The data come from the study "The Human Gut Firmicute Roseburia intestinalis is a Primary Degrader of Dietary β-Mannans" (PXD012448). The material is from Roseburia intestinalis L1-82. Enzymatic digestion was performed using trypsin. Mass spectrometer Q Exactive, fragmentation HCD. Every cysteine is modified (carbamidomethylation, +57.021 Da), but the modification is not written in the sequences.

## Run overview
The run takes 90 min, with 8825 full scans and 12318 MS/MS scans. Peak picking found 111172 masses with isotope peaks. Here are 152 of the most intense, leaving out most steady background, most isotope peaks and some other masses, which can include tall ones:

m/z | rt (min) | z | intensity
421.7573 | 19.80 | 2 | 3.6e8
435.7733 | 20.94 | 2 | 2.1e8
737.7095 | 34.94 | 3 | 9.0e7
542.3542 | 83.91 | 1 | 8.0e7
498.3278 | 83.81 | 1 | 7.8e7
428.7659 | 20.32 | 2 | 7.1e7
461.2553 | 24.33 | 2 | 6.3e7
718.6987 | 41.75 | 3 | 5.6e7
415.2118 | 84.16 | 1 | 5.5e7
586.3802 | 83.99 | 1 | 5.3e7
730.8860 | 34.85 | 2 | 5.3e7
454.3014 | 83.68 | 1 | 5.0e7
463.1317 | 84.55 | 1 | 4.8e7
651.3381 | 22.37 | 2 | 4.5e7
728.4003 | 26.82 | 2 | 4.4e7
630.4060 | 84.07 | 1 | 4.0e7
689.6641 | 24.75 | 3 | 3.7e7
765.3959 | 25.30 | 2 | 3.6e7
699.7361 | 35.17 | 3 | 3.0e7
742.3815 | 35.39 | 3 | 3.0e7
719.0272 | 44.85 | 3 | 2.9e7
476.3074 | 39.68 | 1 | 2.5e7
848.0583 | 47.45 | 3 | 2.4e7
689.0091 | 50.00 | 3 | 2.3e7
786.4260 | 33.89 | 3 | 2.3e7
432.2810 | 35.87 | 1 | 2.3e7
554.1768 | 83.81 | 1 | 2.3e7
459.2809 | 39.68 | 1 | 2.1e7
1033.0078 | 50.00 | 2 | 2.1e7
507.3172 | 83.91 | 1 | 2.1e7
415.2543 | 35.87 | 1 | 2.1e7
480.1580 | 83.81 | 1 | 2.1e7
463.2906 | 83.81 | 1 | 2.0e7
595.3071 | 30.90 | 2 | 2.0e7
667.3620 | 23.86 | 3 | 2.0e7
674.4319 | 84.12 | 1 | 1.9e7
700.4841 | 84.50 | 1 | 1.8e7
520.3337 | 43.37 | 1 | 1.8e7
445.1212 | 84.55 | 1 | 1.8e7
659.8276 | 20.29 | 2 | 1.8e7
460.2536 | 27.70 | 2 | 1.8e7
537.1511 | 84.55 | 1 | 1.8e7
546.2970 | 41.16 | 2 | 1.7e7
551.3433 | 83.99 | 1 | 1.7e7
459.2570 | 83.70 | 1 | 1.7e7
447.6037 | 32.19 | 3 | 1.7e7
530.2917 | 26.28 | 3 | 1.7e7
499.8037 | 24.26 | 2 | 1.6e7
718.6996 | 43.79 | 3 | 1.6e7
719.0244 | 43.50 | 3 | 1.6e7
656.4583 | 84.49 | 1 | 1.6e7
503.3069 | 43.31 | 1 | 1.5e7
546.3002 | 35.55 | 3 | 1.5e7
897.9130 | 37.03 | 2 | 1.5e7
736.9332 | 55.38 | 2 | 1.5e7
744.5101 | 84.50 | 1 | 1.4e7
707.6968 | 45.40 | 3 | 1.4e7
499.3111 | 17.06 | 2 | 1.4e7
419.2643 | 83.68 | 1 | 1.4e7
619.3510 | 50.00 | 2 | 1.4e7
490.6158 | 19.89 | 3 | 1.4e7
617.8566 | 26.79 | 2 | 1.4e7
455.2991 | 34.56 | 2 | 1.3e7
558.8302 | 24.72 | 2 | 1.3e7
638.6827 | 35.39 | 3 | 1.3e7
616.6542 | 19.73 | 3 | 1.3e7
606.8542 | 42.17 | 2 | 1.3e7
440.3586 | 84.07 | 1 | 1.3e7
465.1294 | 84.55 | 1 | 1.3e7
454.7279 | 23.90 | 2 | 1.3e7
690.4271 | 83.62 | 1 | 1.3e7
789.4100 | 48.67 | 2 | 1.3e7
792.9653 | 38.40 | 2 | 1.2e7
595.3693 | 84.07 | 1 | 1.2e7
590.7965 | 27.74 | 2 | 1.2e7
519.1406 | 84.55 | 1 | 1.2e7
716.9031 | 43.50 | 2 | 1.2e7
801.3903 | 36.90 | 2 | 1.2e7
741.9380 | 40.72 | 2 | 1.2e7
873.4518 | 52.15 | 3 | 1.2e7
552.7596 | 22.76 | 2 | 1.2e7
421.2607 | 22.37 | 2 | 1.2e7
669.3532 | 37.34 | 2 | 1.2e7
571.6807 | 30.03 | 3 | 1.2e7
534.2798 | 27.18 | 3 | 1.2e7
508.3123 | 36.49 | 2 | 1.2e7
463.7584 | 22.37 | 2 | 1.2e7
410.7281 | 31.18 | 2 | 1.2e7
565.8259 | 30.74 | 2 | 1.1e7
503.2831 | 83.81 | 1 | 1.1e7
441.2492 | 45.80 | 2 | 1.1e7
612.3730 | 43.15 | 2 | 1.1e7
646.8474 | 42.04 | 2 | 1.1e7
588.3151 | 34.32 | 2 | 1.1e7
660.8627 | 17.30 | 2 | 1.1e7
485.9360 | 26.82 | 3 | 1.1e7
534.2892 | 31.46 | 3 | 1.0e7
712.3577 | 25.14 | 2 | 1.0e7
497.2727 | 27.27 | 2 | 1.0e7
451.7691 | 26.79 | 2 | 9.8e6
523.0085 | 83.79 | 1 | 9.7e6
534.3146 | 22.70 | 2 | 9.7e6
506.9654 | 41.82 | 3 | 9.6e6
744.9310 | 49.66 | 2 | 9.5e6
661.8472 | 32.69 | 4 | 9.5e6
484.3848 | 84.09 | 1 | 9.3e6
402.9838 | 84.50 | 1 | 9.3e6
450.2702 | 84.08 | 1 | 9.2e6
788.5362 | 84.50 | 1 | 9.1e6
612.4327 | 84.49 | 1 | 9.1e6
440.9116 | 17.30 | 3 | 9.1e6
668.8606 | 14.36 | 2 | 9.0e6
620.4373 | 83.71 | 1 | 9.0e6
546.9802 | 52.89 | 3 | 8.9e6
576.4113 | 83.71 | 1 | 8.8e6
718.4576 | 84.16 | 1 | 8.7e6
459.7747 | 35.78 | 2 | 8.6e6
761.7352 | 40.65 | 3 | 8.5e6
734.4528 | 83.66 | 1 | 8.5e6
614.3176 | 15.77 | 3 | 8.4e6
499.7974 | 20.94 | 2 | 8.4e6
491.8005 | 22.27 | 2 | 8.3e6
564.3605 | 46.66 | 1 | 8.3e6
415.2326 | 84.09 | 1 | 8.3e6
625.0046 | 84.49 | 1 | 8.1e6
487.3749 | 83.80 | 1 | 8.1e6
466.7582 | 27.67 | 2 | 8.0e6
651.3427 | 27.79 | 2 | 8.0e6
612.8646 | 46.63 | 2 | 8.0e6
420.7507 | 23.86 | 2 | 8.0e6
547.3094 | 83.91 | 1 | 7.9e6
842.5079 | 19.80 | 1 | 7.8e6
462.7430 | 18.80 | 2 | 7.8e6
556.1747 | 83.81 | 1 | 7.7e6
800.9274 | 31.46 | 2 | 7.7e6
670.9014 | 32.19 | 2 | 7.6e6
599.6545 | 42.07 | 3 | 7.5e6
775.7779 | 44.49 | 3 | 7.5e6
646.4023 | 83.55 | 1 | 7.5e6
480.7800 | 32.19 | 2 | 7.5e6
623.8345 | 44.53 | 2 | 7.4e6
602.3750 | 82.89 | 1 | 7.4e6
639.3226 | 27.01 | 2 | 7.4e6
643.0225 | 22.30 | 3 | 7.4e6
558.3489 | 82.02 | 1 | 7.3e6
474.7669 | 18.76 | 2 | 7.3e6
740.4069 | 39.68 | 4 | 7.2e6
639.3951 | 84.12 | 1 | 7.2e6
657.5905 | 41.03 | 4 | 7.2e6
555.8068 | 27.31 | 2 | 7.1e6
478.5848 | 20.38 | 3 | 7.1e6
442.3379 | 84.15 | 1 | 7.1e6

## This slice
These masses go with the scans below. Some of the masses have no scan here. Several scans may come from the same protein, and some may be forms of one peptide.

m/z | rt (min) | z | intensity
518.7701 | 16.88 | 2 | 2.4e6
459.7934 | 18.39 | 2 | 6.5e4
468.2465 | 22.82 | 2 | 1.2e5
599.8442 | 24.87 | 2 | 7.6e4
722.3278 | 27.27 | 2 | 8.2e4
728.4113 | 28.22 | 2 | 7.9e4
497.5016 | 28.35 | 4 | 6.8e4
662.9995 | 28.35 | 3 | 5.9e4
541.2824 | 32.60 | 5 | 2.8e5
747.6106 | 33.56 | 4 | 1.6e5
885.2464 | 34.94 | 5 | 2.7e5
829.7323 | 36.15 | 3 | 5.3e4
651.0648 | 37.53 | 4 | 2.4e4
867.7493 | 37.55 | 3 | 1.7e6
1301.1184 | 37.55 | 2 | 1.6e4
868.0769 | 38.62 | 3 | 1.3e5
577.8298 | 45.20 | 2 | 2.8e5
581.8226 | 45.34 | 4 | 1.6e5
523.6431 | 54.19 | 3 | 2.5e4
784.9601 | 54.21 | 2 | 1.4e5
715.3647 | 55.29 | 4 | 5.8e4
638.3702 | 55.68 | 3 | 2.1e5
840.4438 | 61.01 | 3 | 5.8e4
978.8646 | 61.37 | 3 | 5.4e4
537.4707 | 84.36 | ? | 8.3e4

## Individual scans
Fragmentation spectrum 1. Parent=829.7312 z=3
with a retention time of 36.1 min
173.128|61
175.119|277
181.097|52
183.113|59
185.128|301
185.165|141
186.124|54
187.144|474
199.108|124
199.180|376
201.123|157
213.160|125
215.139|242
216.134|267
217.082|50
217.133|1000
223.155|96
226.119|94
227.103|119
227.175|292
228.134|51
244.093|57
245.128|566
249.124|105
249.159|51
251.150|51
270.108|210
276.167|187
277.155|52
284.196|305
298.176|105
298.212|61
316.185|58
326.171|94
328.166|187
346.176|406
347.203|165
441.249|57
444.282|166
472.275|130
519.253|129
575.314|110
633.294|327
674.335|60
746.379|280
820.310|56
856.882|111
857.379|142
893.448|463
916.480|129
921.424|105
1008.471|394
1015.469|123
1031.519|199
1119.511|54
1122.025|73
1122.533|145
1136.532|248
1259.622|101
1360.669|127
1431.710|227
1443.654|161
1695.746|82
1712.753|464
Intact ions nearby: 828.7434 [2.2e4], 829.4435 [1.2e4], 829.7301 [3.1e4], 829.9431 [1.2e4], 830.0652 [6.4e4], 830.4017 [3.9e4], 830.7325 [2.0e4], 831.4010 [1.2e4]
Peptide call: PFTLTSKPGDGSYQDFLNNETR (near certain, 99%)
Source protein: Pyruvate:ferredoxin oxidoreductase (nifJ, C7GD83)
Annotation:
173.128|61 = none
175.119|277 = y1+
181.097|52 = none
183.113|59 = none
185.128|301 = none
185.165|141 = none
186.124|54 = none
187.144|474 = TL-CO internal
199.108|124 = none
199.180|376 = none
201.123|157 = none
213.160|125 = none
215.139|242 = TL internal
216.134|267 = SK internal
217.082|50 = none
217.133|1000 = a2+
223.155|96 = none
226.119|94 = none
227.103|119 = none
227.175|292 = none
228.134|51 = LN internal
244.093|57 = QD internal
245.128|566 = b2+
249.124|105 = FT internal
249.159|51 = none
251.150|51 = none
270.108|210 = PGD internal
276.167|187 = y2+
277.155|52 = none
284.196|305 = none
298.176|105 = TLT-H2O internal
298.212|61 = none
316.185|58 = TLT internal
326.171|94 = none
328.166|187 = b3-H2O+
346.176|406 = b3+
347.203|165 = none
441.249|57 = b4-H2O+
444.282|166 = none
472.275|130 = none
519.253|129 = y4+
575.314|110 = none
633.294|327 = y5+
674.335|60 = none
746.379|280 = y6+
820.310|56 = none
856.882|111 = y15++
857.379|142 = y15++ iso1
893.448|463 = y7+
916.480|129 = none
921.424|105 = none
1008.471|394 = y8+
1015.469|123 = none
1031.519|199 = none
1119.511|54 = y9-NH3+
1122.025|73 = y20++
1122.533|145 = y20++ iso1
1136.532|248 = y9+
1259.622|101 = none
1360.669|127 = none
1431.710|227 = none
1443.654|161 = y12+
1695.746|82 = none
1712.753|464 = y15+

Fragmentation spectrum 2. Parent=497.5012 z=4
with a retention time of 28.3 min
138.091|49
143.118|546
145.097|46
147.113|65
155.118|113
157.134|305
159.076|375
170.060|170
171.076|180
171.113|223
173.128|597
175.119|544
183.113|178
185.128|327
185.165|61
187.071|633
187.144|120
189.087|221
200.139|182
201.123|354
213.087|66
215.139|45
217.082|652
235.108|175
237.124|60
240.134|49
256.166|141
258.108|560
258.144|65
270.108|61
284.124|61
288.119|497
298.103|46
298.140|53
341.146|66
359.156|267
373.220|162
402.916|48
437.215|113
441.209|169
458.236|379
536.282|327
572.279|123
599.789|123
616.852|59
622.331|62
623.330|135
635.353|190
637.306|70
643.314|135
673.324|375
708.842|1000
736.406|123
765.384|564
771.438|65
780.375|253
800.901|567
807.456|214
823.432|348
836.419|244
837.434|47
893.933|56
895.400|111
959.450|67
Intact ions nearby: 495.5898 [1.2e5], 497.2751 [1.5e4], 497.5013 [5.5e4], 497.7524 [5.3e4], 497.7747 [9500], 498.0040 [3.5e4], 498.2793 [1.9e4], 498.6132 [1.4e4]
Peptide call: VTDAAIAFFRDHANPGER (near certain, 99%)
Source protein: 4Fe-4S binding domain protein (asrC, C7G5M2)
Annotation:
138.091|49 = none
143.118|546 = none
145.097|46 = none
147.113|65 = none
155.118|113 = none
157.134|305 = AI-CO internal
159.076|375 = DA-CO internal
170.060|170 = none
171.076|180 = none
171.113|223 = none
173.128|597 = a2+
175.119|544 = y1+
183.113|178 = b2-H2O+
185.128|327 = AI internal
185.165|61 = none
187.071|633 = DA internal
187.144|120 = none
189.087|221 = TD-CO internal
200.139|182 = none
201.123|354 = b2+
213.087|66 = none
215.139|45 = none
217.082|652 = TD internal
235.108|175 = none
237.124|60 = none
240.134|49 = none
256.166|141 = AAI internal
258.108|560 = DAA internal
258.144|65 = none
270.108|61 = TDA-H2O internal
284.124|61 = PGE internal
288.119|497 = TDA internal
298.103|46 = none
298.140|53 = b3-H2O+
341.146|66 = none
359.156|267 = TDAA internal
373.220|162 = none
402.916|48 = none
437.215|113 = none
441.209|169 = y4-NH3+
458.236|379 = y4+
536.282|327 = none
572.279|123 = y5+
599.789|123 = y10++
616.852|59 = none
622.331|62 = none
623.330|135 = none
635.353|190 = none
637.306|70 = none
643.314|135 = y6+
673.324|375 = y11++
708.842|1000 = y12++
736.406|123 = none
765.384|564 = b14++
771.438|65 = none
780.375|253 = y7+
800.901|567 = y14++
807.456|214 = none
823.432|348 = none
836.419|244 = y15++
837.434|47 = none
893.933|56 = y16++
895.400|111 = y8+
959.450|67 = none

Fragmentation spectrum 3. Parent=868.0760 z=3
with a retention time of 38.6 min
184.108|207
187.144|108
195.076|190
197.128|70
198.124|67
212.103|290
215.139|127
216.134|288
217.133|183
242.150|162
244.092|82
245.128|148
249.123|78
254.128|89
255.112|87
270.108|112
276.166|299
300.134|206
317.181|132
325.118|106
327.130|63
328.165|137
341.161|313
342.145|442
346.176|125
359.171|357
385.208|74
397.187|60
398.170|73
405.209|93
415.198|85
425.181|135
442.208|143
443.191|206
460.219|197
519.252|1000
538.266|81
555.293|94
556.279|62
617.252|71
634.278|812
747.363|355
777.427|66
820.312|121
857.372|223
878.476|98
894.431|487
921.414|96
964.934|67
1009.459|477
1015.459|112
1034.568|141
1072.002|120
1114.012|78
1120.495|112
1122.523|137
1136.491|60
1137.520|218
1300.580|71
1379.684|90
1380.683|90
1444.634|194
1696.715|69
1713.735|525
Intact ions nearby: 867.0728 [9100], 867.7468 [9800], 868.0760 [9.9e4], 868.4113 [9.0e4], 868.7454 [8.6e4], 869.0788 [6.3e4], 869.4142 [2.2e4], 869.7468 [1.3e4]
Peptide call: NPFTLTSKPGDGSYQDFLN[Deamidated]NETR (very likely, 95%)
Source protein: Pyruvate:ferredoxin oxidoreductase (nifJ, C7GD83)
Annotation:
184.108|207 = a2+
187.144|108 = TL-CO internal
195.076|190 = b2-NH3+
197.128|70 = TL-H2O internal
198.124|67 = SK-H2O internal
212.103|290 = b2+
215.139|127 = TL internal
216.134|288 = SK internal
217.133|183 = PF-CO internal
242.150|162 = none
244.092|82 = QD internal
245.128|148 = PF internal
249.123|78 = FT internal
254.128|89 = none
255.112|87 = none
270.108|112 = PGD internal
276.166|299 = y2+
300.134|206 = none
317.181|132 = TSK internal
325.118|106 = none
327.130|63 = PGDG internal
328.165|137 = PFT-H2O internal
341.161|313 = b3-H2O+
342.145|442 = b3-NH3+
346.176|125 = PFT internal
359.171|357 = b3+
385.208|74 = none
397.187|60 = none
398.170|73 = none
405.209|93 = y3+
415.198|85 = none
425.181|135 = none
442.208|143 = b4-H2O+
443.191|206 = b4-NH3+
460.219|197 = b4+
519.252|1000 = y4+
538.266|81 = none
555.293|94 = b5-H2O+
556.279|62 = b5-NH3+
617.252|71 = y5-NH3+
634.278|812 = y5+
747.363|355 = y6+
777.427|66 = none
820.312|121 = none
857.372|223 = y15++
878.476|98 = none
894.431|487 = y7+
921.414|96 = y16++
964.934|67 = y17++
1009.459|477 = y8+
1015.459|112 = y18++
1034.568|141 = none
1072.002|120 = y19++
1114.012|78 = y20-NH3++
1120.495|112 = y9-NH3+
1122.523|137 = y20++
1136.491|60 = none
1137.520|218 = y9+
1300.580|71 = y10+
1379.684|90 = none
1380.683|90 = none
1444.634|194 = y12+
1696.715|69 = y15-NH3+
1713.735|525 = y15+

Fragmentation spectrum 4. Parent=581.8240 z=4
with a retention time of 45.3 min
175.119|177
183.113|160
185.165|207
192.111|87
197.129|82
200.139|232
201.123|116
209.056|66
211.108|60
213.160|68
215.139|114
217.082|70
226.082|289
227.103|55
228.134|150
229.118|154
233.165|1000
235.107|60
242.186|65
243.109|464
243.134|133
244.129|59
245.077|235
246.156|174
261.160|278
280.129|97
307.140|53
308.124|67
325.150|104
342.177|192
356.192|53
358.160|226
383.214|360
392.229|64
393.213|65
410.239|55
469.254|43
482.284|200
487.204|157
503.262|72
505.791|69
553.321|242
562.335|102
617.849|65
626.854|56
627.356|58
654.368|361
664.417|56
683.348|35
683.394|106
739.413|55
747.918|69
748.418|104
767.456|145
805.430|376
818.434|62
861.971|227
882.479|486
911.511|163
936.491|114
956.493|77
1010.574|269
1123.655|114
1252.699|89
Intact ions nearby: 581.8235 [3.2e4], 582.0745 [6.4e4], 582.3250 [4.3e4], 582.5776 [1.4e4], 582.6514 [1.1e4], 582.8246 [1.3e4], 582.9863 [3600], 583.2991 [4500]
Peptide call: FLNQVIDELELKDITAVHAR (near certain, 99%)
Source protein: Ribosomal RNA small subunit methyltransferase G (rsmG, C7GCL4)
Annotation:
175.119|177 = y1+
183.113|160 = none
185.165|207 = VI-CO internal
192.111|87 = y3++
197.129|82 = IT-H2O internal
200.139|232 = LN-CO internal
201.123|116 = ID-CO internal
209.056|66 = none
211.108|60 = none
213.160|68 = VI internal
215.139|114 = IT internal
217.082|70 = DE-CO internal
226.082|289 = none
227.103|55 = none
228.134|150 = LN internal
229.118|154 = ID internal
233.165|1000 = a2+
235.107|60 = none
242.186|65 = LK internal
243.109|464 = NQ internal
243.134|133 = EL internal
244.129|59 = KD internal
245.077|235 = DE internal
246.156|174 = y2+
261.160|278 = b2+
280.129|97 = none
307.140|53 = none
308.124|67 = none
325.150|104 = none
342.177|192 = NQV internal
356.192|53 = LNQ internal
358.160|226 = IDE internal
383.214|360 = y3+
392.229|64 = none
393.213|65 = none
410.239|55 = none
469.254|43 = none
482.284|200 = y4+
487.204|157 = DELE internal
503.262|72 = b4+
505.791|69 = y9++
553.321|242 = y5+
562.335|102 = y10++
617.849|65 = y11-H2O++
626.854|56 = y11++
627.356|58 = y11++ iso1
654.368|361 = y6+
664.417|56 = none
683.348|35 = none
683.394|106 = y12++
739.413|55 = none
747.918|69 = y13++
748.418|104 = y13++ iso1
767.456|145 = y7+
805.430|376 = y14++
818.434|62 = none
861.971|227 = y15++
882.479|486 = y8+
911.511|163 = y16++
936.491|114 = none
956.493|77 = none
1010.574|269 = y9+
1123.655|114 = y10+
1252.699|89 = y11+

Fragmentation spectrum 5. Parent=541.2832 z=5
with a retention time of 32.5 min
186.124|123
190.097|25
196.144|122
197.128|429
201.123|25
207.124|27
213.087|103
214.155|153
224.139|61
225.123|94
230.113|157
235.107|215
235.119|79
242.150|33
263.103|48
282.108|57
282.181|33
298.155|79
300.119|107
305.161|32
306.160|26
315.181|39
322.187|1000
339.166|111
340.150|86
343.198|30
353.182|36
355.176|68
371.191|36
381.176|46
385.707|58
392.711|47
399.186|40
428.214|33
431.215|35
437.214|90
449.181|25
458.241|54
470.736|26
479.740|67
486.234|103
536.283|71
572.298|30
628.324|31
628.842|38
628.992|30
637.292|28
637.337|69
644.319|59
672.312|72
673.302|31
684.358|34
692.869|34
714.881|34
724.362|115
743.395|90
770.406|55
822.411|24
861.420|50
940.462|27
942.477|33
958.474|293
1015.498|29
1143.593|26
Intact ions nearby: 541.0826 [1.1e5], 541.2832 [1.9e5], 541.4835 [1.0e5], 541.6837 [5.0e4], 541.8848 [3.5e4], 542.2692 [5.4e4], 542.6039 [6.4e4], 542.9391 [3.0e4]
Peptide call: unidentified

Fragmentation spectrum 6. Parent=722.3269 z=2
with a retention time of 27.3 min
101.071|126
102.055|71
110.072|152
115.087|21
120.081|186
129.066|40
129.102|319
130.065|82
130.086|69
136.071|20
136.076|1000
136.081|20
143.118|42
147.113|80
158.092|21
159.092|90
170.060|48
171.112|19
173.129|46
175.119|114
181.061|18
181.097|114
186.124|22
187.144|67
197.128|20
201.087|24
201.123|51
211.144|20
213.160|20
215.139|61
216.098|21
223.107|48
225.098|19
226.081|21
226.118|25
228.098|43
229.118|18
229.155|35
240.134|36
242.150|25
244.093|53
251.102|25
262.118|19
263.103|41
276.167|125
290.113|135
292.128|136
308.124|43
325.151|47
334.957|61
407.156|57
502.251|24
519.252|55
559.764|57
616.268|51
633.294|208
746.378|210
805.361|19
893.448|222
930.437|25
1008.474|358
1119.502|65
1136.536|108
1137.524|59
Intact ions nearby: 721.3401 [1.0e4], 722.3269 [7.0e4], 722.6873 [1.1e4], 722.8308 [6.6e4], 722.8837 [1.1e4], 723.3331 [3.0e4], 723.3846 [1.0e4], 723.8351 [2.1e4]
Relative to scan 1, this peptide measures about 1043.53 Da lighter. The peaks in common include that scan's y1+, y2+, y4+, y5+, y6+, y7+, y8+ and y9+.
Peptide call: GSYQDFLNNETR (near certain, 99%)
Source protein: Pyruvate:ferredoxin oxidoreductase (nifJ, C7GD83)
Annotation:
101.071|126 = immonium Q
102.055|71 = immonium E
110.072|152 = none
115.087|21 = none
120.081|186 = immonium F
129.066|40 = none
129.102|319 = none
130.065|82 = none
130.086|69 = none
136.071|20 = none
136.076|1000 = immonium Y
136.081|20 = none
143.118|42 = none
147.113|80 = none
158.092|21 = y1-NH3+
159.092|90 = none
170.060|48 = none
171.112|19 = none
173.129|46 = none
175.119|114 = y1+
181.061|18 = none
181.097|114 = none
186.124|22 = none
187.144|67 = none
197.128|20 = none
201.087|24 = none
201.123|51 = none
211.144|20 = none
213.160|20 = none
215.139|61 = none
216.098|21 = QD-CO internal
223.107|48 = SY-CO internal
225.098|19 = none
226.081|21 = none
226.118|25 = none
228.098|43 = none
229.118|18 = none
229.155|35 = none
240.134|36 = none
242.150|25 = none
244.093|53 = QD internal
251.102|25 = SY internal
262.118|19 = none
263.103|41 = DF internal
276.167|125 = y2+
290.113|135 = b3-H2O+
292.128|136 = YQ internal
308.124|43 = b3+
325.151|47 = none
334.957|61 = none
407.156|57 = YQD internal
502.251|24 = none
519.252|55 = y4+
559.764|57 = y9-H2O++
616.268|51 = y5-NH3+
633.294|208 = y5+
746.378|210 = y6+
805.361|19 = none
893.448|222 = y7+
930.437|25 = none
1008.474|358 = y8+
1119.502|65 = y9-NH3+
1136.536|108 = y9+
1137.524|59 = none

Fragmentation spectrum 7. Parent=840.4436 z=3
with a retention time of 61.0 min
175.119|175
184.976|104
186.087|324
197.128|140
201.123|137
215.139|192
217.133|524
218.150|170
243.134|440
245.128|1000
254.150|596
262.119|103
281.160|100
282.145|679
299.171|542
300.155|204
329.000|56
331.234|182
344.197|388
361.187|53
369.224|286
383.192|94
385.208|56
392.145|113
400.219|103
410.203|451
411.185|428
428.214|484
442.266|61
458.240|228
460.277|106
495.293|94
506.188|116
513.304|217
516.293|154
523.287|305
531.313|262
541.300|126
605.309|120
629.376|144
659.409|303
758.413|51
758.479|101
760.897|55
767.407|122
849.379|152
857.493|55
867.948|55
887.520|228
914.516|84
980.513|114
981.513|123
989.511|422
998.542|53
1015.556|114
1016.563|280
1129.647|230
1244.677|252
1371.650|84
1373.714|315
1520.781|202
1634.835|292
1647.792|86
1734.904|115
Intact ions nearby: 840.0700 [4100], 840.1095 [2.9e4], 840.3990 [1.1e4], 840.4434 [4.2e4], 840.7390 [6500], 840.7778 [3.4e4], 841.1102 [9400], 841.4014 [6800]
Peptide call: QGIEIPFVNFEDIEEVKAELAK selected as M+1 (near certain, 99%)
Source protein: 4Fe-4S binding domain protein (asrC, C7G5M2)
Annotation:
175.119|175 = none
184.976|104 = none
186.087|324 = b2+
197.128|140 = none
201.123|137 = y2-NH3+
215.139|192 = IE-CO internal
217.133|524 = PF-CO internal
218.150|170 = y2+
243.134|440 = IE internal
245.128|1000 = PF internal
254.150|596 = none
262.119|103 = NF internal
281.160|100 = b3-H2O+
282.145|679 = b3-NH3+
299.171|542 = b3+
300.155|204 = GIE internal
329.000|56 = none
331.234|182 = y3+
344.197|388 = PFV internal
361.187|53 = FVN internal
369.224|286 = none
383.192|94 = none
385.208|56 = AELA internal
392.145|113 = FED internal
400.219|103 = a4+
410.203|451 = b4-H2O+
411.185|428 = b4-NH3+
428.214|484 = b4+
442.266|61 = y4-H2O+
458.240|228 = PFVN internal
460.277|106 = y4+
495.293|94 = none
506.188|116 = NFED internal
513.304|217 = y5-H2O+
516.293|154 = none
523.287|305 = b5-H2O+
531.313|262 = y5+
541.300|126 = b5+
605.309|120 = PFVNF internal
629.376|144 = none
659.409|303 = y6+
758.413|51 = none
758.479|101 = y7+
760.897|55 = y13++
767.407|122 = b7-H2O+
849.379|152 = none
857.493|55 = none
867.948|55 = none
887.520|228 = y8+
914.516|84 = none
980.513|114 = b9-H2O+
981.513|123 = b9-NH3+
989.511|422 = y17++
998.542|53 = none
1015.556|114 = none
1016.563|280 = y9+
1129.647|230 = y10+
1244.677|252 = y11+
1371.650|84 = b12-H2O+
1373.714|315 = y12+
1520.781|202 = y13+
1634.835|292 = y14+
1647.792|86 = none
1734.904|115 = none

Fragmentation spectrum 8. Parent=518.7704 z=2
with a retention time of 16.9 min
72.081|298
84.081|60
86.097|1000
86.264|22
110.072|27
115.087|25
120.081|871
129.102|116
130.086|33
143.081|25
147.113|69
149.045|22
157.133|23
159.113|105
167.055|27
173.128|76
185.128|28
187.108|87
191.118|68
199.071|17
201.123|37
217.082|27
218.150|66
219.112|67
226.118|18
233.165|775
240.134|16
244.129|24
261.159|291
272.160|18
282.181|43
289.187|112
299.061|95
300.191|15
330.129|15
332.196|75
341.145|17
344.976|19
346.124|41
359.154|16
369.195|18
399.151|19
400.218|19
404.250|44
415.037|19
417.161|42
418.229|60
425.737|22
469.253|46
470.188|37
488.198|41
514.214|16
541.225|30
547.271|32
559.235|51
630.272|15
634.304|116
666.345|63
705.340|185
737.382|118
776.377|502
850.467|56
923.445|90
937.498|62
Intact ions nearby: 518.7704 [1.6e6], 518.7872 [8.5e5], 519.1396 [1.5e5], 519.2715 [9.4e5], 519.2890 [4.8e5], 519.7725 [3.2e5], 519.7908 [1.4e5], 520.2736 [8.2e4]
Peptide call: LFAASEEAAK (near certain, 99%)
Source protein: Pyruvate:ferredoxin oxidoreductase (nifJ, C7GD83)
Annotation:
72.081|298 = none
84.081|60 = immonium K-NH3
86.097|1000 = immonium L/I
86.264|22 = none
110.072|27 = none
115.087|25 = AA-CO internal
120.081|871 = immonium F
129.102|116 = y1-H2O+
130.086|33 = y1-NH3+
143.081|25 = AA internal
147.113|69 = y1+
149.045|22 = none
157.133|23 = none
159.113|105 = none
167.055|27 = none
173.128|76 = none
185.128|28 = none
187.108|87 = none
191.118|68 = FA-CO internal
199.071|17 = SE-H2O internal
201.123|37 = y2-NH3+
217.082|27 = SE internal
218.150|66 = y2+
219.112|67 = FA internal
226.118|18 = none
233.165|775 = a2+
240.134|16 = none
244.129|24 = none
261.159|291 = b2+
272.160|18 = y3-NH3+
282.181|43 = none
289.187|112 = y3+
299.061|95 = none
300.191|15 = none
330.129|15 = EEA internal
332.196|75 = b3+
341.145|17 = none
344.976|19 = none
346.124|41 = SEE internal
359.154|16 = AASE internal
369.195|18 = none
399.151|19 = none
400.218|19 = y4-H2O+
404.250|44 = none
415.037|19 = none
417.161|42 = ASEE internal
418.229|60 = y4+
425.737|22 = none
469.253|46 = none
470.188|37 = none
488.198|41 = none
514.214|16 = none
541.225|30 = none
547.271|32 = y5+
559.235|51 = none
630.272|15 = none
634.304|116 = y6+
666.345|63 = none
705.340|185 = y7+
737.382|118 = none
776.377|502 = y8+
850.467|56 = none
923.445|90 = y9+
937.498|62 = none
Likely co-fragmented peptide: VSLAFDKEK (2+, m/z 518.79): 187.108 -> b2+ | 300.191 -> b3+ | 404.250 -> y3+ | 666.345 -> y5+ | 737.382 -> y6+ | 850.467 -> y7+ | 937.498 -> y8+

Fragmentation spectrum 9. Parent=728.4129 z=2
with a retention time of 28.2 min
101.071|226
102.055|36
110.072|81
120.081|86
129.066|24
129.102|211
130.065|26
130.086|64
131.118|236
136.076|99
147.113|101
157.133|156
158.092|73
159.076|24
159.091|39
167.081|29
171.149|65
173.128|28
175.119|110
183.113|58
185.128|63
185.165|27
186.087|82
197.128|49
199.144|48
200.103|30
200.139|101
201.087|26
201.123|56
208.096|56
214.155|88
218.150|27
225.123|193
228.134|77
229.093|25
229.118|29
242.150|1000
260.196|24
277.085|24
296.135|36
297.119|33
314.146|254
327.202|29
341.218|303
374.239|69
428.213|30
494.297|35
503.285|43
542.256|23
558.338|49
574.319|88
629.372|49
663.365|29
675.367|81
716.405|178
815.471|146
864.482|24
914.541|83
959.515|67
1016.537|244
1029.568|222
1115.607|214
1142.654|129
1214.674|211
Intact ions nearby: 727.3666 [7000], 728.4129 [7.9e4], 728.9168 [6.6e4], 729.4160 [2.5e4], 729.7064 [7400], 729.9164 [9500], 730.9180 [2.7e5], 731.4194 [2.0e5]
Peptide call: IQVVGGNLTAENIK (near certain, 99%)
Source protein: 4Fe-4S binding domain protein (asrC, C7G5M2)
Annotation:
101.071|226 = immonium Q
102.055|36 = immonium E
110.072|81 = none
120.081|86 = none
129.066|24 = none
129.102|211 = y1-H2O+
130.065|26 = none
130.086|64 = y1-NH3+
131.118|236 = none
136.076|99 = none
147.113|101 = y1+
157.133|156 = none
158.092|73 = none
159.076|24 = none
159.091|39 = none
167.081|29 = none
171.149|65 = VV-CO internal
173.128|28 = none
175.119|110 = none
183.113|58 = none
185.128|63 = none
185.165|27 = none
186.087|82 = none
197.128|49 = none
199.144|48 = VV internal
200.103|30 = none
200.139|101 = QV-CO internal
201.087|26 = AE internal
201.123|56 = none
208.096|56 = none
214.155|88 = a2+
218.150|27 = none
225.123|193 = b2-NH3+
228.134|77 = QV internal
229.093|25 = GGN internal
229.118|29 = none
242.150|1000 = b2+
260.196|24 = y2+
277.085|24 = none
296.135|36 = none
297.119|33 = none
314.146|254 = none
327.202|29 = QVV internal
341.218|303 = b3+
374.239|69 = y3+
428.213|30 = AENI internal
494.297|35 = none
503.285|43 = y4+
542.256|23 = none
558.338|49 = none
574.319|88 = y5+
629.372|49 = none
663.365|29 = none
675.367|81 = y6+
716.405|178 = none
815.471|146 = none
864.482|24 = none
914.541|83 = none
959.515|67 = y9+
1016.537|244 = y10+
1029.568|222 = none
1115.607|214 = y11+
1142.654|129 = none
1214.674|211 = y12+

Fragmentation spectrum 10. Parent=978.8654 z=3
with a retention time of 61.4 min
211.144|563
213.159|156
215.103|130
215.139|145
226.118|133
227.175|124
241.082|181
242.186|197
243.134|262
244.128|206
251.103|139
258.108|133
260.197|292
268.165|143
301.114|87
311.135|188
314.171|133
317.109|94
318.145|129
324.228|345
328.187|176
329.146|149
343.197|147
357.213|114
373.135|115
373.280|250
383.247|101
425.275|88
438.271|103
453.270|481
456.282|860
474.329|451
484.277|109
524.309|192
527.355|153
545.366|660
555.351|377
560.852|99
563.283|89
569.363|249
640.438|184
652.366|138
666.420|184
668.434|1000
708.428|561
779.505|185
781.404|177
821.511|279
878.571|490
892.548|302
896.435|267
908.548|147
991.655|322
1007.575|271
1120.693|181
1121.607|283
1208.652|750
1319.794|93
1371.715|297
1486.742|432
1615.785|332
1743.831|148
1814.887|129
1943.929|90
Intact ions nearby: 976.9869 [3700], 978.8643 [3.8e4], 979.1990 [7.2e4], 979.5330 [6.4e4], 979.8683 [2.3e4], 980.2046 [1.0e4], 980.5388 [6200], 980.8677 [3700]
Peptide call: VLKDVLPLLEAQEDYSNDALYATLLK (near certain, 99%)
Source protein: Glutamate--tRNA ligase (gltX, C7GBY0)
Annotation:
211.144|563 = LP internal
213.159|156 = b2+
215.103|130 = DV internal
215.139|145 = TL internal
226.118|133 = none
227.175|124 = LL internal
241.082|181 = none
242.186|197 = y2-H2O+
243.134|262 = LE internal
244.128|206 = KD internal
251.103|139 = YS internal
258.108|133 = QE internal
260.197|292 = y2+
268.165|143 = none
301.114|87 = NDA internal
311.135|188 = EAQ-H2O internal
314.171|133 = LEA internal
317.109|94 = SND internal
318.145|129 = none
324.228|345 = b3-NH3+
328.187|176 = DVL internal
329.146|149 = EAQ internal
343.197|147 = KDV internal
357.213|114 = LKD internal
373.135|115 = QED internal
373.280|250 = y3+
383.247|101 = b7++
425.275|88 = none
438.271|103 = b4-H2O+
453.270|481 = PLLE internal
456.282|860 = b4+
474.329|451 = y4+
484.277|109 = none
524.309|192 = PLLEA internal
527.355|153 = y5-H2O+
545.366|660 = y5+
555.351|377 = b5+
560.852|99 = b10++
563.283|89 = none
569.363|249 = none
640.438|184 = a6+
652.366|138 = PLLEAQ internal
666.420|184 = none
668.434|1000 = b6+
708.428|561 = y6+
779.505|185 = none
781.404|177 = none
821.511|279 = y7+
878.571|490 = b8+
892.548|302 = y8+
896.435|267 = none
908.548|147 = none
991.655|322 = b9+
1007.575|271 = y9+
1120.693|181 = b10+
1121.607|283 = none
1208.652|750 = y11+
1319.794|93 = b12+
1371.715|297 = y12+
1486.742|432 = y13+
1615.785|332 = y14+
1743.831|148 = y15+
1814.887|129 = y16+
1943.929|90 = y17+

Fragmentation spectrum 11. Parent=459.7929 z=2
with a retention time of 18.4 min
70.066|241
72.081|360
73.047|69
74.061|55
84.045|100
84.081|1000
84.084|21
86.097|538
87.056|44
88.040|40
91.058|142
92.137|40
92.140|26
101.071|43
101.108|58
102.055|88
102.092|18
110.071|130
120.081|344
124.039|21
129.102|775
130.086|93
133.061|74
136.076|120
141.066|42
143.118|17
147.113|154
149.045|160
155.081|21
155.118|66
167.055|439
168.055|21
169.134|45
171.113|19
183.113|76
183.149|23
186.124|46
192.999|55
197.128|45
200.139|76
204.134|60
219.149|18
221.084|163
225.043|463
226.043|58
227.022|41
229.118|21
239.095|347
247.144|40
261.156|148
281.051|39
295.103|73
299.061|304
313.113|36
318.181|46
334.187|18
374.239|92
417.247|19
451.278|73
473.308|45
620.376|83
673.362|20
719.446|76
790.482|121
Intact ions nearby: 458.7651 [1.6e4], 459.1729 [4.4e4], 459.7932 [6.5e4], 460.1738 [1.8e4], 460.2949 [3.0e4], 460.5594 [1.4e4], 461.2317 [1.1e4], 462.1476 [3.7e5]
Peptide call: KAVFVLGGK (near certain, 99%)
Source protein: Ribosomal RNA small subunit methyltransferase G (rsmG, C7GCL4)
Annotation:
70.066|241 = none
72.081|360 = immonium V
73.047|69 = none
74.061|55 = none
84.045|100 = none
84.081|1000 = immonium K-NH3
84.084|21 = none
86.097|538 = immonium L/I
87.056|44 = none
88.040|40 = none
91.058|142 = none
92.137|40 = none
92.140|26 = none
101.071|43 = none
101.108|58 = a1+
102.055|88 = none
102.092|18 = none
110.071|130 = none
120.081|344 = immonium F
124.039|21 = none
129.102|775 = y1-H2O+
130.086|93 = y1-NH3+
133.061|74 = none
136.076|120 = none
141.066|42 = none
143.118|17 = none
147.113|154 = y1+
149.045|160 = none
155.081|21 = none
155.118|66 = none
167.055|439 = none
168.055|21 = none
169.134|45 = none
171.113|19 = none
183.113|76 = b2-NH3+
183.149|23 = none
186.124|46 = y2-H2O+
192.999|55 = none
197.128|45 = none
200.139|76 = b2+
204.134|60 = y2+
219.149|18 = none
221.084|163 = none
225.043|463 = none
226.043|58 = none
227.022|41 = none
229.118|21 = none
239.095|347 = none
247.144|40 = none
261.156|148 = y3+
281.051|39 = none
295.103|73 = none
299.061|304 = none
313.113|36 = none
318.181|46 = AVF internal
334.187|18 = none
374.239|92 = y4+
417.247|19 = AVFV internal
451.278|73 = p-NH3++
473.308|45 = y5+
620.376|83 = y6+
673.362|20 = none
719.446|76 = y7+
790.482|121 = y8+

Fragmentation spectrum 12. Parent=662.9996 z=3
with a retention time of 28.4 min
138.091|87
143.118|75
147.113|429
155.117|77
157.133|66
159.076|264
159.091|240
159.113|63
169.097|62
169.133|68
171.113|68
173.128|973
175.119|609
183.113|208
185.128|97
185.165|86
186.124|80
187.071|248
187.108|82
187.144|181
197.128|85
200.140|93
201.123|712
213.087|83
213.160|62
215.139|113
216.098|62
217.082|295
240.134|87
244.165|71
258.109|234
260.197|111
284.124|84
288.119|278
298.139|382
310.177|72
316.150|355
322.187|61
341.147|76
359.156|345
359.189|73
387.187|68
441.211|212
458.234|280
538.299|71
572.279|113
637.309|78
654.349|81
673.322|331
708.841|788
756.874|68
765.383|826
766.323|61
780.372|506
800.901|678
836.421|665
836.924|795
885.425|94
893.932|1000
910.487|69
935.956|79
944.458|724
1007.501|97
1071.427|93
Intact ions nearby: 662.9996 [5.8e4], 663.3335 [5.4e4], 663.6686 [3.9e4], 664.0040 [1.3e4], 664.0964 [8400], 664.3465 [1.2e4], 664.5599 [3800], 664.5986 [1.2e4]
Same neutral mass as scan 2, in a different charge state and at about the same time. The peaks in common include scan 2's y4+, y5+, y7+, y11++, y12++, y14++, y15++ and y16++.
Peptide call: VTDAAIAFFRDHANPGER (near certain, 99%)
Source protein: 4Fe-4S binding domain protein (asrC, C7G5M2)
Annotation:
138.091|87 = none
143.118|75 = none
147.113|429 = none
155.117|77 = none
157.133|66 = AI-CO internal
159.076|264 = DA-CO internal
159.091|240 = none
159.113|63 = none
169.097|62 = none
169.133|68 = none
171.113|68 = none
173.128|973 = a2+
175.119|609 = y1+
183.113|208 = b2-H2O+
185.128|97 = AI internal
185.165|86 = none
186.124|80 = none
187.071|248 = DA internal
187.108|82 = none
187.144|181 = none
197.128|85 = none
200.140|93 = none
201.123|712 = b2+
213.087|83 = none
213.160|62 = none
215.139|113 = none
216.098|62 = none
217.082|295 = TD internal
240.134|87 = none
244.165|71 = none
258.109|234 = DAA internal
260.197|111 = none
284.124|84 = PGE internal
288.119|278 = TDA internal
298.139|382 = b3-H2O+
310.177|72 = none
316.150|355 = b3+
322.187|61 = none
341.147|76 = none
359.156|345 = TDAA internal
359.189|73 = a4+
387.187|68 = b4+
441.211|212 = y4-NH3+
458.234|280 = y4+
538.299|71 = none
572.279|113 = y5+
637.309|78 = none
654.349|81 = none
673.322|331 = y11++
708.841|788 = y12++
756.874|68 = none
765.383|826 = b14++
766.323|61 = none
780.372|506 = y7+
800.901|678 = y14++
836.421|665 = y15++
836.924|795 = y15++ iso1
885.425|94 = y16-NH3++
893.932|1000 = y16++
910.487|69 = none
935.956|79 = none
944.458|724 = y17++
1007.501|97 = none
1071.427|93 = none

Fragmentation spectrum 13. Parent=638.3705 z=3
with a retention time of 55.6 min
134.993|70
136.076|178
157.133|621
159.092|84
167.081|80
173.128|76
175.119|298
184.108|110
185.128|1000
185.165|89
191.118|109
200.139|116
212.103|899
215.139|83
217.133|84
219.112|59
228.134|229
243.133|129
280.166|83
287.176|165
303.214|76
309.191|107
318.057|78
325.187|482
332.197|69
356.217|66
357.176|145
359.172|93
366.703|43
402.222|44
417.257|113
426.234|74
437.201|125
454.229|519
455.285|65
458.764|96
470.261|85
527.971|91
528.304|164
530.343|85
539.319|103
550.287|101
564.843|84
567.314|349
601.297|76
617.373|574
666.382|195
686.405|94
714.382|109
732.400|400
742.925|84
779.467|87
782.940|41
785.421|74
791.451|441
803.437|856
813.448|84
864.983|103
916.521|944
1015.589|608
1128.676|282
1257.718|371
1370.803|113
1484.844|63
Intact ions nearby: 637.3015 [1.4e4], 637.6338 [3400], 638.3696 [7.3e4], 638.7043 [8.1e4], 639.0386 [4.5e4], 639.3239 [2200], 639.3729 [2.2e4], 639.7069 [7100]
Peptide call: IAFPNLELVLADSLNKR (near certain, 99%)
Source protein: Ribosomal RNA small subunit methyltransferase G (rsmG, C7GCL4)
Annotation:
134.993|70 = none
136.076|178 = none
157.133|621 = a2+
159.092|84 = none
167.081|80 = none
173.128|76 = none
175.119|298 = y1+
184.108|110 = PN-CO internal
185.128|1000 = b2+
185.165|89 = none
191.118|109 = AF-CO internal
200.139|116 = NL-CO internal
212.103|899 = PN internal
215.139|83 = LE-CO internal
217.133|84 = none
219.112|59 = AF internal
228.134|229 = NL internal
243.133|129 = LE internal
280.166|83 = none
287.176|165 = none
303.214|76 = y2+
309.191|107 = y5++
318.057|78 = none
325.187|482 = PNL internal
332.197|69 = b3+
356.217|66 = LEL internal
357.176|145 = NLE internal
359.172|93 = FPN internal
366.703|43 = y6++
402.222|44 = y7++
417.257|113 = y3+
426.234|74 = none
437.201|125 = none
454.229|519 = PNLE internal
455.285|65 = LELV internal
458.764|96 = y8++
470.261|85 = NLEL internal
527.971|91 = y14+++
528.304|164 = y14+++ iso1
530.343|85 = y4+
539.319|103 = none
550.287|101 = none
564.843|84 = y10++
567.314|349 = PNLEL internal
601.297|76 = none
617.373|574 = y5+
666.382|195 = PNLELV internal
686.405|94 = none
714.382|109 = y6-H2O+
732.400|400 = y6+
742.925|84 = y13++
779.467|87 = none
782.940|41 = y14-NH3++
785.421|74 = b7+
791.451|441 = y14++
803.437|856 = y7+
813.448|84 = none
864.983|103 = y15++
916.521|944 = y8+
1015.589|608 = y9+
1128.676|282 = y10+
1257.718|371 = y11+
1370.803|113 = y12+
1484.844|63 = y13+

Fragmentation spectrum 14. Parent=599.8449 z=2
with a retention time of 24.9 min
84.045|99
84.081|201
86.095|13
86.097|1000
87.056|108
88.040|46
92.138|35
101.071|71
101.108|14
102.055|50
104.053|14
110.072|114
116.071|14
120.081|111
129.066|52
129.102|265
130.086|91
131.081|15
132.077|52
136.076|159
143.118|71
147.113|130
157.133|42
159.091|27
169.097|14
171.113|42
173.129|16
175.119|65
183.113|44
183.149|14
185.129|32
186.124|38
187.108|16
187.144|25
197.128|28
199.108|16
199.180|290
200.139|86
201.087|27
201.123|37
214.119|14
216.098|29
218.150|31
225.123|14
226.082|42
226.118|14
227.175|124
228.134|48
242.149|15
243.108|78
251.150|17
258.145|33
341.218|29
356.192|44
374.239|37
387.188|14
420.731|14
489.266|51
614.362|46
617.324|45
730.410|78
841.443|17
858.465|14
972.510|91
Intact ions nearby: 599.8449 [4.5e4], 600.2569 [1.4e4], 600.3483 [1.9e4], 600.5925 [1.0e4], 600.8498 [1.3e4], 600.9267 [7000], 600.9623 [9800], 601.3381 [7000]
Peptide call: ILNQLQDNLK (near certain, 99%)
Source protein: Hydrolyase, tartrate alpha subunit/fumarate domain protein, Fe-S type (ttdA_1, C7GCI7)
Annotation:
84.045|99 = immonium Q-NH3
84.081|201 = immonium K-NH3
86.095|13 = none
86.097|1000 = immonium L/I
87.056|108 = immonium N
88.040|46 = immonium D
92.138|35 = none
101.071|71 = immonium Q
101.108|14 = immonium K
102.055|50 = none
104.053|14 = none
110.072|114 = none
116.071|14 = none
120.081|111 = none
129.066|52 = none
129.102|265 = y1-H2O+
130.086|91 = y1-NH3+
131.081|15 = none
132.077|52 = none
136.076|159 = none
143.118|71 = none
147.113|130 = y1+
157.133|42 = none
159.091|27 = none
169.097|14 = none
171.113|42 = none
173.129|16 = none
175.119|65 = none
183.113|44 = none
183.149|14 = none
185.129|32 = none
186.124|38 = none
187.108|16 = none
187.144|25 = none
197.128|28 = none
199.108|16 = none
199.180|290 = a2+
200.139|86 = LN-CO internal
201.087|27 = none
201.123|37 = none
214.119|14 = none
216.098|29 = none
218.150|31 = none
225.123|14 = none
226.082|42 = none
226.118|14 = none
227.175|124 = b2+
228.134|48 = LN internal
242.149|15 = QL internal
243.108|78 = NQ internal
251.150|17 = none
258.145|33 = none
341.218|29 = b3+
356.192|44 = LNQ internal
374.239|37 = y3+
387.188|14 = none
420.731|14 = y7-H2O++
489.266|51 = y4+
614.362|46 = none
617.324|45 = y5+
730.410|78 = y6+
841.443|17 = y7-NH3+
858.465|14 = y7+
972.510|91 = y8+

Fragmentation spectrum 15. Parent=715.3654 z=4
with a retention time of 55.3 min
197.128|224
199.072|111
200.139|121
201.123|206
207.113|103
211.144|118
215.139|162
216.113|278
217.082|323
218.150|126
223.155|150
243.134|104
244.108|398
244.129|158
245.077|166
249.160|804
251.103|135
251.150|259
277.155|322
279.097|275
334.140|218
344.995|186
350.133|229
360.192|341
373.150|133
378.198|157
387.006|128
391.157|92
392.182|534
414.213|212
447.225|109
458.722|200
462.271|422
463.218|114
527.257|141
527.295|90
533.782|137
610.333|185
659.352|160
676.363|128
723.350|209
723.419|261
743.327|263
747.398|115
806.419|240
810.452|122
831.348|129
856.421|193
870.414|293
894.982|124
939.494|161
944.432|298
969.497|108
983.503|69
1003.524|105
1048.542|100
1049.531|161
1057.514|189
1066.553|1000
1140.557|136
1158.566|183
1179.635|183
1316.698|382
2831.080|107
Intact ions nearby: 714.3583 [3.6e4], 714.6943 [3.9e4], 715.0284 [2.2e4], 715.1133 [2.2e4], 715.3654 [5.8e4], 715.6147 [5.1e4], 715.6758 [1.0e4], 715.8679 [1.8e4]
Peptide call: LYDAFGWESPVYIHLPLITDENHK selected as M+1 (very likely, 90%)
Source protein: Glutamate--tRNA ligase (gltX, C7GBY0)
Annotation:
197.128|224 = none
199.072|111 = none
200.139|121 = none
201.123|206 = none
207.113|103 = none
211.144|118 = none
215.139|162 = none
216.113|278 = none
217.082|323 = none
218.150|126 = none
223.155|150 = none
243.134|104 = none
244.108|398 = none
244.129|158 = none
245.077|166 = none
249.160|804 = a2+
251.103|135 = none
251.150|259 = none
277.155|322 = b2+
279.097|275 = none
334.140|218 = DAF internal
344.995|186 = none
350.133|229 = YDA internal
360.192|341 = PVY internal
373.150|133 = GWE internal
378.198|157 = none
387.006|128 = none
391.157|92 = none
392.182|534 = b3+
414.213|212 = YIH internal
447.225|109 = SPVY internal
458.722|200 = none
462.271|422 = none
463.218|114 = b4+
527.257|141 = y4+
527.295|90 = YIHL internal
533.782|137 = y9++
610.333|185 = PVYIH internal
659.352|160 = none
676.363|128 = none
723.350|209 = none
723.419|261 = PVYIHL internal
743.327|263 = y6+
747.398|115 = none
806.419|240 = none
810.452|122 = none
831.348|129 = none
856.421|193 = y7+
870.414|293 = none
894.982|124 = y15++
939.494|161 = none
944.432|298 = none
969.497|108 = y8+
983.503|69 = none
1003.524|105 = none
1048.542|100 = y9-H2O+
1049.531|161 = y9-NH3+
1057.514|189 = none
1066.553|1000 = y9+
1140.557|136 = none
1158.566|183 = none
1179.635|183 = y10+
1316.698|382 = y11+
2831.080|107 = none

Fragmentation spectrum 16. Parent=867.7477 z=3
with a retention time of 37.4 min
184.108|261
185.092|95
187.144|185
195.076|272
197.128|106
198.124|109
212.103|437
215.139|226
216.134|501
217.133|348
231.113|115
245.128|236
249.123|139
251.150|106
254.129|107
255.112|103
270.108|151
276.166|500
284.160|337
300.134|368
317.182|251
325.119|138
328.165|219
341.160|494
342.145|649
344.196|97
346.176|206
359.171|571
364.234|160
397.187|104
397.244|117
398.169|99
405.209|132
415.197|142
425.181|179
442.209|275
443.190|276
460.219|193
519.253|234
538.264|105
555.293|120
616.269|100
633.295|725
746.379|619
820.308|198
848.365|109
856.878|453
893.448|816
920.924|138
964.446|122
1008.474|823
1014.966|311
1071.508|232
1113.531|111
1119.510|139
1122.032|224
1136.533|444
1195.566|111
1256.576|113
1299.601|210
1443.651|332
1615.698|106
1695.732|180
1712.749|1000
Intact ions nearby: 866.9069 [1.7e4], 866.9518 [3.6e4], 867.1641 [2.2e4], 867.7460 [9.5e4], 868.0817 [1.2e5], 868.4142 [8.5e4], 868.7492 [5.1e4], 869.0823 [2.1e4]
Against scan 3, the neutral mass is about 0.98 Da lighter. The peaks in common include scan 3's b2+, b3+, b4+, y2+, y3+ and y4+. Moved by the same mass: scan 3's y5+ to 633.295, y6+ to 746.379, y7+ to 893.448, y8+ to 1008.474, y9+ to 1136.533.
Peptide call: NPFTLTSKPGDGSYQDFLNNETR (near certain, 99%)
Source protein: Pyruvate:ferredoxin oxidoreductase (nifJ, C7GD83)
Annotation:
184.108|261 = a2+
185.092|95 = none
187.144|185 = TL-CO internal
195.076|272 = b2-NH3+
197.128|106 = TL-H2O internal
198.124|109 = SK-H2O internal
212.103|437 = b2+
215.139|226 = TL internal
216.134|501 = SK internal
217.133|348 = PF-CO internal
231.113|115 = FT-H2O internal
245.128|236 = PF internal
249.123|139 = FT internal
251.150|106 = none
254.129|107 = none
255.112|103 = none
270.108|151 = PGD internal
276.166|500 = y2+
284.160|337 = none
300.134|368 = none
317.182|251 = TSK internal
325.119|138 = none
328.165|219 = PFT-H2O internal
341.160|494 = b3-H2O+
342.145|649 = b3-NH3+
344.196|97 = none
346.176|206 = PFT internal
359.171|571 = b3+
364.234|160 = none
397.187|104 = none
397.244|117 = none
398.169|99 = none
405.209|132 = y3+
415.197|142 = none
425.181|179 = none
442.209|275 = b4-H2O+
443.190|276 = b4-NH3+
460.219|193 = b4+
519.253|234 = y4+
538.264|105 = none
555.293|120 = b5-H2O+
616.269|100 = y5-NH3+
633.295|725 = y5+
746.379|619 = y6+
820.308|198 = none
848.365|109 = y15-NH3++
856.878|453 = y15++
893.448|816 = y7+
920.924|138 = y16++
964.446|122 = y17++
1008.474|823 = y8+
1014.966|311 = y18++
1071.508|232 = y19++
1113.531|111 = none
1119.510|139 = y9-NH3+
1122.032|224 = y20++
1136.533|444 = y9+
1195.566|111 = y21++
1256.576|113 = none
1299.601|210 = y10+
1443.651|332 = y12+
1615.698|106 = y14+
1695.732|180 = y15-NH3+
1712.749|1000 = y15+

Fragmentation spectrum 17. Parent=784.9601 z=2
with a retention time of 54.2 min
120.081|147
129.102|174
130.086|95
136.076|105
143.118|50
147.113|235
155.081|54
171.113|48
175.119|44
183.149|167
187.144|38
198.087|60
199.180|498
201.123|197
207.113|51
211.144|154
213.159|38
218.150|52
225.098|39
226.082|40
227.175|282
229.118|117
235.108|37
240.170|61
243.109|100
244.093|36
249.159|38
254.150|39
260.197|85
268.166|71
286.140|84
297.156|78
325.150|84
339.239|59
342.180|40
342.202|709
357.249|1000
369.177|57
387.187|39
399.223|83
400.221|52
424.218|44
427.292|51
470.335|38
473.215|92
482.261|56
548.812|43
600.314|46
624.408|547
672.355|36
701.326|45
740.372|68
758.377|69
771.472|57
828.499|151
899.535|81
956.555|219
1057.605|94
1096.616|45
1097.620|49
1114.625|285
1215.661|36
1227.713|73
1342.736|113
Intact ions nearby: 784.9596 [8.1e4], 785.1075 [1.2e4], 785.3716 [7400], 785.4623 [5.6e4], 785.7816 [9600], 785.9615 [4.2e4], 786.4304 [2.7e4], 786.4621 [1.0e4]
Peptide call: ILDLGTGAGFPGIPLK (near certain, 99%)
Source protein: Ribosomal RNA small subunit methyltransferase G (rsmG, C7GCL4)
Annotation:
120.081|147 = immonium F
129.102|174 = y1-H2O+
130.086|95 = y1-NH3+
136.076|105 = none
143.118|50 = LG-CO internal
147.113|235 = y1+
155.081|54 = PG internal
171.113|48 = LG internal
175.119|44 = none
183.149|167 = IP-CO internal
187.144|38 = none
198.087|60 = none
199.180|498 = a2+
201.123|197 = LD-CO internal
207.113|51 = none
211.144|154 = IP internal
213.159|38 = none
218.150|52 = none
225.098|39 = none
226.082|40 = none
227.175|282 = b2+
229.118|117 = LD internal
235.108|37 = none
240.170|61 = none
243.109|100 = none
244.093|36 = none
249.159|38 = none
254.150|39 = none
260.197|85 = y2+
268.166|71 = PGI internal
286.140|84 = DLG internal
297.156|78 = none
325.150|84 = none
339.239|59 = y3-H2O+
342.180|40 = none
342.202|709 = b3+
357.249|1000 = y3+
369.177|57 = none
387.187|39 = DLGT internal
399.223|83 = LDLG internal
400.221|52 = none
424.218|44 = none
427.292|51 = none
470.335|38 = y4+
473.215|92 = none
482.261|56 = none
548.812|43 = y12-H2O++
600.314|46 = none
624.408|547 = y6+
672.355|36 = none
701.326|45 = none
740.372|68 = none
758.377|69 = none
771.472|57 = y7+
828.499|151 = y8+
899.535|81 = y9+
956.555|219 = y10+
1057.605|94 = y11+
1096.616|45 = y12-H2O+
1097.620|49 = y12-H2O+ iso1
1114.625|285 = y12+
1215.661|36 = none
1227.713|73 = y13+
1342.736|113 = y14+

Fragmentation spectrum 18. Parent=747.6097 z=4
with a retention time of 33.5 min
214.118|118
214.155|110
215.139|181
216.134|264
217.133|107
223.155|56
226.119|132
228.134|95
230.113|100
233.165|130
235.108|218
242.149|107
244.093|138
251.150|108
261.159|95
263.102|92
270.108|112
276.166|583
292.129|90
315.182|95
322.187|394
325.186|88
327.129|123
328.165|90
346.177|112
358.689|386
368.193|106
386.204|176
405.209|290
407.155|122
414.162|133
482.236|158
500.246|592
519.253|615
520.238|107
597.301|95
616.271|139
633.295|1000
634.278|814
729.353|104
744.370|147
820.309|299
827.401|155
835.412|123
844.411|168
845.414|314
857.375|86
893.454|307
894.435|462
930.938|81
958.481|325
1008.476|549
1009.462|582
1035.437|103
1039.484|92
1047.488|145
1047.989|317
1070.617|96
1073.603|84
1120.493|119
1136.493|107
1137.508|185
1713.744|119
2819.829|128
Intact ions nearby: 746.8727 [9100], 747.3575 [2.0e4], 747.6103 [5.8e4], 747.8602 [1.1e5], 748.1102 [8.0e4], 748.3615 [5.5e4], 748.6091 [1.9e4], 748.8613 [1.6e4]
Against scan 3, the neutral mass is about 385.20 Da heavier. Recurring here: scan 3's y3+, y4+, y5+, y7+, y8+, y9+, y15+ and y15++. Shifted by that mass: scan 3's b2+ to 597.301 (b6+ here), b3+ to 744.370 (b7+ here), b4+ to 845.414 (b8+ here).
Peptide call: AEGKNPFTLTSKPGDGSYQDFLN[Deamidated]NETR (likely, 70%); or AEGKNPFTLTSKPGDGSYQ[Deamidated]DFLNNETR (long shot, 15%); or AEGKNPFTLTSKPGDGSYQDFLNN[Deamidated]ETR (long shot, 10%)
Source protein: Pyruvate:ferredoxin oxidoreductase (nifJ, C7GD83)
Annotation (first sequence):
214.118|118 = none
214.155|110 = none
215.139|181 = TL internal
216.134|264 = SK internal
217.133|107 = none
223.155|56 = none
226.119|132 = none
228.134|95 = none
230.113|100 = a3+
233.165|130 = FL-CO internal
235.108|218 = DF-CO internal
242.149|107 = none
244.093|138 = QD internal
251.150|108 = none
261.159|95 = FL internal
263.102|92 = DF internal
270.108|112 = PGD internal
276.166|583 = y2+
292.129|90 = YQ internal
315.182|95 = none
322.187|394 = none
325.186|88 = none
327.129|123 = PGDG internal
328.165|90 = PFT-H2O internal
346.177|112 = PFT internal
358.689|386 = none
368.193|106 = b4-H2O+
386.204|176 = b4+
405.209|290 = y3+
407.155|122 = YQD internal
414.162|133 = PGDGS internal
482.236|158 = b5-H2O+
500.246|592 = b5+
519.253|615 = y4+
520.238|107 = none
597.301|95 = b6+
616.271|139 = y5-H2O+
633.295|1000 = none
634.278|814 = y5+
729.353|104 = y6-H2O+
744.370|147 = b7+
820.309|299 = none
827.401|155 = b8-H2O+
835.412|123 = b17-H2O++
844.411|168 = b17++
845.414|314 = b8+
857.375|86 = y15++
893.454|307 = none
894.435|462 = y7+
930.938|81 = none
958.481|325 = b9+
1008.476|549 = none
1009.462|582 = y8+
1035.437|103 = none
1039.484|92 = none
1047.488|145 = b20++
1047.989|317 = b20++ iso1
1070.617|96 = none
1073.603|84 = none
1120.493|119 = y9-NH3+
1136.493|107 = none
1137.508|185 = y9+
1713.744|119 = y15+
2819.829|128 = none

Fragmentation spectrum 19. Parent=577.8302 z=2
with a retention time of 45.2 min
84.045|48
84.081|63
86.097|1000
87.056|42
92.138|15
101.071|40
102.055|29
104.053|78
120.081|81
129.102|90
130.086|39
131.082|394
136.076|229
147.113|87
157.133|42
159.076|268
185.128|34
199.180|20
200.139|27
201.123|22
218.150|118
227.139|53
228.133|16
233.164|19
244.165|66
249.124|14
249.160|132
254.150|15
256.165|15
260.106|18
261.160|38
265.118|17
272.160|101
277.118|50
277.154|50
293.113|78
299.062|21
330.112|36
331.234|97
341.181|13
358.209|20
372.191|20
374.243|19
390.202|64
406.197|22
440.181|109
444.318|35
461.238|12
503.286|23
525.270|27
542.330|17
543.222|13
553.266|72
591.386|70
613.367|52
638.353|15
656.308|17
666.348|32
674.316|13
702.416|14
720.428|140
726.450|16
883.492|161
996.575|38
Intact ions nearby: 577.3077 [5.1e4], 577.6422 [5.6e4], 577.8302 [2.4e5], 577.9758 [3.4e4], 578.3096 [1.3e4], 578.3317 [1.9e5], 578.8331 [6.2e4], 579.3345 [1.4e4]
Peptide call: SALYEFLIAK (near certain, 99%)
Source protein: Glutamate--tRNA ligase (gltX, C7GBY0)
Annotation:
84.045|48 = immonium E-H2O
84.081|63 = immonium K-NH3
86.097|1000 = immonium L/I
87.056|42 = none
92.138|15 = none
101.071|40 = none
102.055|29 = immonium E
104.053|78 = none
120.081|81 = immonium F
129.102|90 = y1-H2O+
130.086|39 = y1-NH3+
131.082|394 = a2+
136.076|229 = immonium Y
147.113|87 = y1+
157.133|42 = AL-CO internal
159.076|268 = b2+
185.128|34 = AL internal
199.180|20 = none
200.139|27 = y2-H2O+
201.123|22 = y2-NH3+
218.150|118 = y2+
227.139|53 = none
228.133|16 = none
233.164|19 = FL-CO internal
244.165|66 = a3+
249.124|14 = EF-CO internal
249.160|132 = LY-CO internal
254.150|15 = b3-H2O+
256.165|15 = none
260.106|18 = none
261.160|38 = FL internal
265.118|17 = YE-CO internal
272.160|101 = b3+
277.118|50 = EF internal
277.154|50 = LY internal
293.113|78 = YE internal
299.062|21 = none
330.112|36 = none
331.234|97 = y3+
341.181|13 = none
358.209|20 = none
372.191|20 = EFL-H2O internal
374.243|19 = FLI internal
390.202|64 = EFL internal
406.197|22 = LYE internal
440.181|109 = YEF internal
444.318|35 = y4+
461.238|12 = none
503.286|23 = EFLI internal
525.270|27 = none
542.330|17 = none
543.222|13 = none
553.266|72 = LYEF internal
591.386|70 = y5+
613.367|52 = none
638.353|15 = none
656.308|17 = none
666.348|32 = none
674.316|13 = none
702.416|14 = y6-H2O+
720.428|140 = y6+
726.450|16 = none
883.492|161 = y7+
996.575|38 = y8+
Likely co-fragmented peptide: EAM[Oxidation]VNIAMQIAALNPK (3+, m/z 577.31): 358.209 -> y3+ | 542.330 -> y5+ | 613.367 -> y6+ | 674.316 -> b6+ | 726.450 -> y7+

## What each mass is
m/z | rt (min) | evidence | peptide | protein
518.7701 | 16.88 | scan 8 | LFAASEEAAK | nifJ
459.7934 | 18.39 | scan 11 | KAVFVLGGK | rsmG
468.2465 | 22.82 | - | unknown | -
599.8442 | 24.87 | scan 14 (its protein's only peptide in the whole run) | ILNQLQDNLK | Hydrolyase, tartrate alpha subunit/fumarate domain protein, Fe-S type (C7GCI7) (rests on one peptide)
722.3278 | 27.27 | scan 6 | GSYQDFLNNETR | nifJ
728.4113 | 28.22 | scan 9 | IQVVGGNLTAENIK | asrC
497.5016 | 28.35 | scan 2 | VTDAAIAFFRDHANPGER | asrC
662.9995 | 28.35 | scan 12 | VTDAAIAFFRDHANPGER | asrC
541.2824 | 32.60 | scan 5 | unknown | -
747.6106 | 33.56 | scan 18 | AEGKNPFTLTSKPGDGSYQDFLN[Deamidated]NETR (site uncertain) | nifJ
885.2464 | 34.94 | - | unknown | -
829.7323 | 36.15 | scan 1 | PFTLTSKPGDGSYQDFLNNETR | nifJ
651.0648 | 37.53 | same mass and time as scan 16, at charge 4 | NPFTLTSKPGDGSYQDFLNNETR | nifJ
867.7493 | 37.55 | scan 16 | NPFTLTSKPGDGSYQDFLNNETR | nifJ
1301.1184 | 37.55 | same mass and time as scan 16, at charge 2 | NPFTLTSKPGDGSYQDFLNNETR | nifJ
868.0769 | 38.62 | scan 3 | NPFTLTSKPGDGSYQDFLN[Deamidated]NETR | nifJ
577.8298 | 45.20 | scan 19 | SALYEFLIAK | gltX
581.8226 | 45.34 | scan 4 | FLNQVIDELELKDITAVHAR | rsmG
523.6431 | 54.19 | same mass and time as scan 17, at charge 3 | ILDLGTGAGFPGIPLK | rsmG
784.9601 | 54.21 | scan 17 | ILDLGTGAGFPGIPLK | rsmG
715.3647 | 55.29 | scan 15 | LYDAFGWESPVYIHLPLITDENHK selected as M+1 | gltX
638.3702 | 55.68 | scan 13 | IAFPNLELVLADSLNKR | rsmG
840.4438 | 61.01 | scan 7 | QGIEIPFVNFEDIEEVKAELAK selected as M+1 | asrC
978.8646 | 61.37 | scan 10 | VLKDVLPLLEAQEDYSNDALYATLLK | gltX
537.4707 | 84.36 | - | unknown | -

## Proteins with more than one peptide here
- Scans 1, 3, 6, 8, 16 and 18: 5 peptides of Pyruvate:ferredoxin oxidoreductase (nifJ, C7GD83). These scans cover residues 1117-1143 and 1158-1167 of its 1181 residues.
- Scans 2, 7, 9 and 12: 3 peptides of 4Fe-4S binding domain protein (asrC, C7G5M2). These scans cover residues 27-40, 60-81 and 247-264 of its 288 residues.
- Scans 4, 11, 13 and 17: 4 peptides of Ribosomal RNA small subunit methyltransferase G (rsmG, C7GCL4). These scans cover residues 79-111, 114-133 and 192-200 of its 242 residues.
- Scans 10, 15 and 19: 3 peptides of Glutamate--tRNA ligase (gltX, C7GBY0). These scans cover residues 48-57, 253-276 and 428-453 of its 508 residues.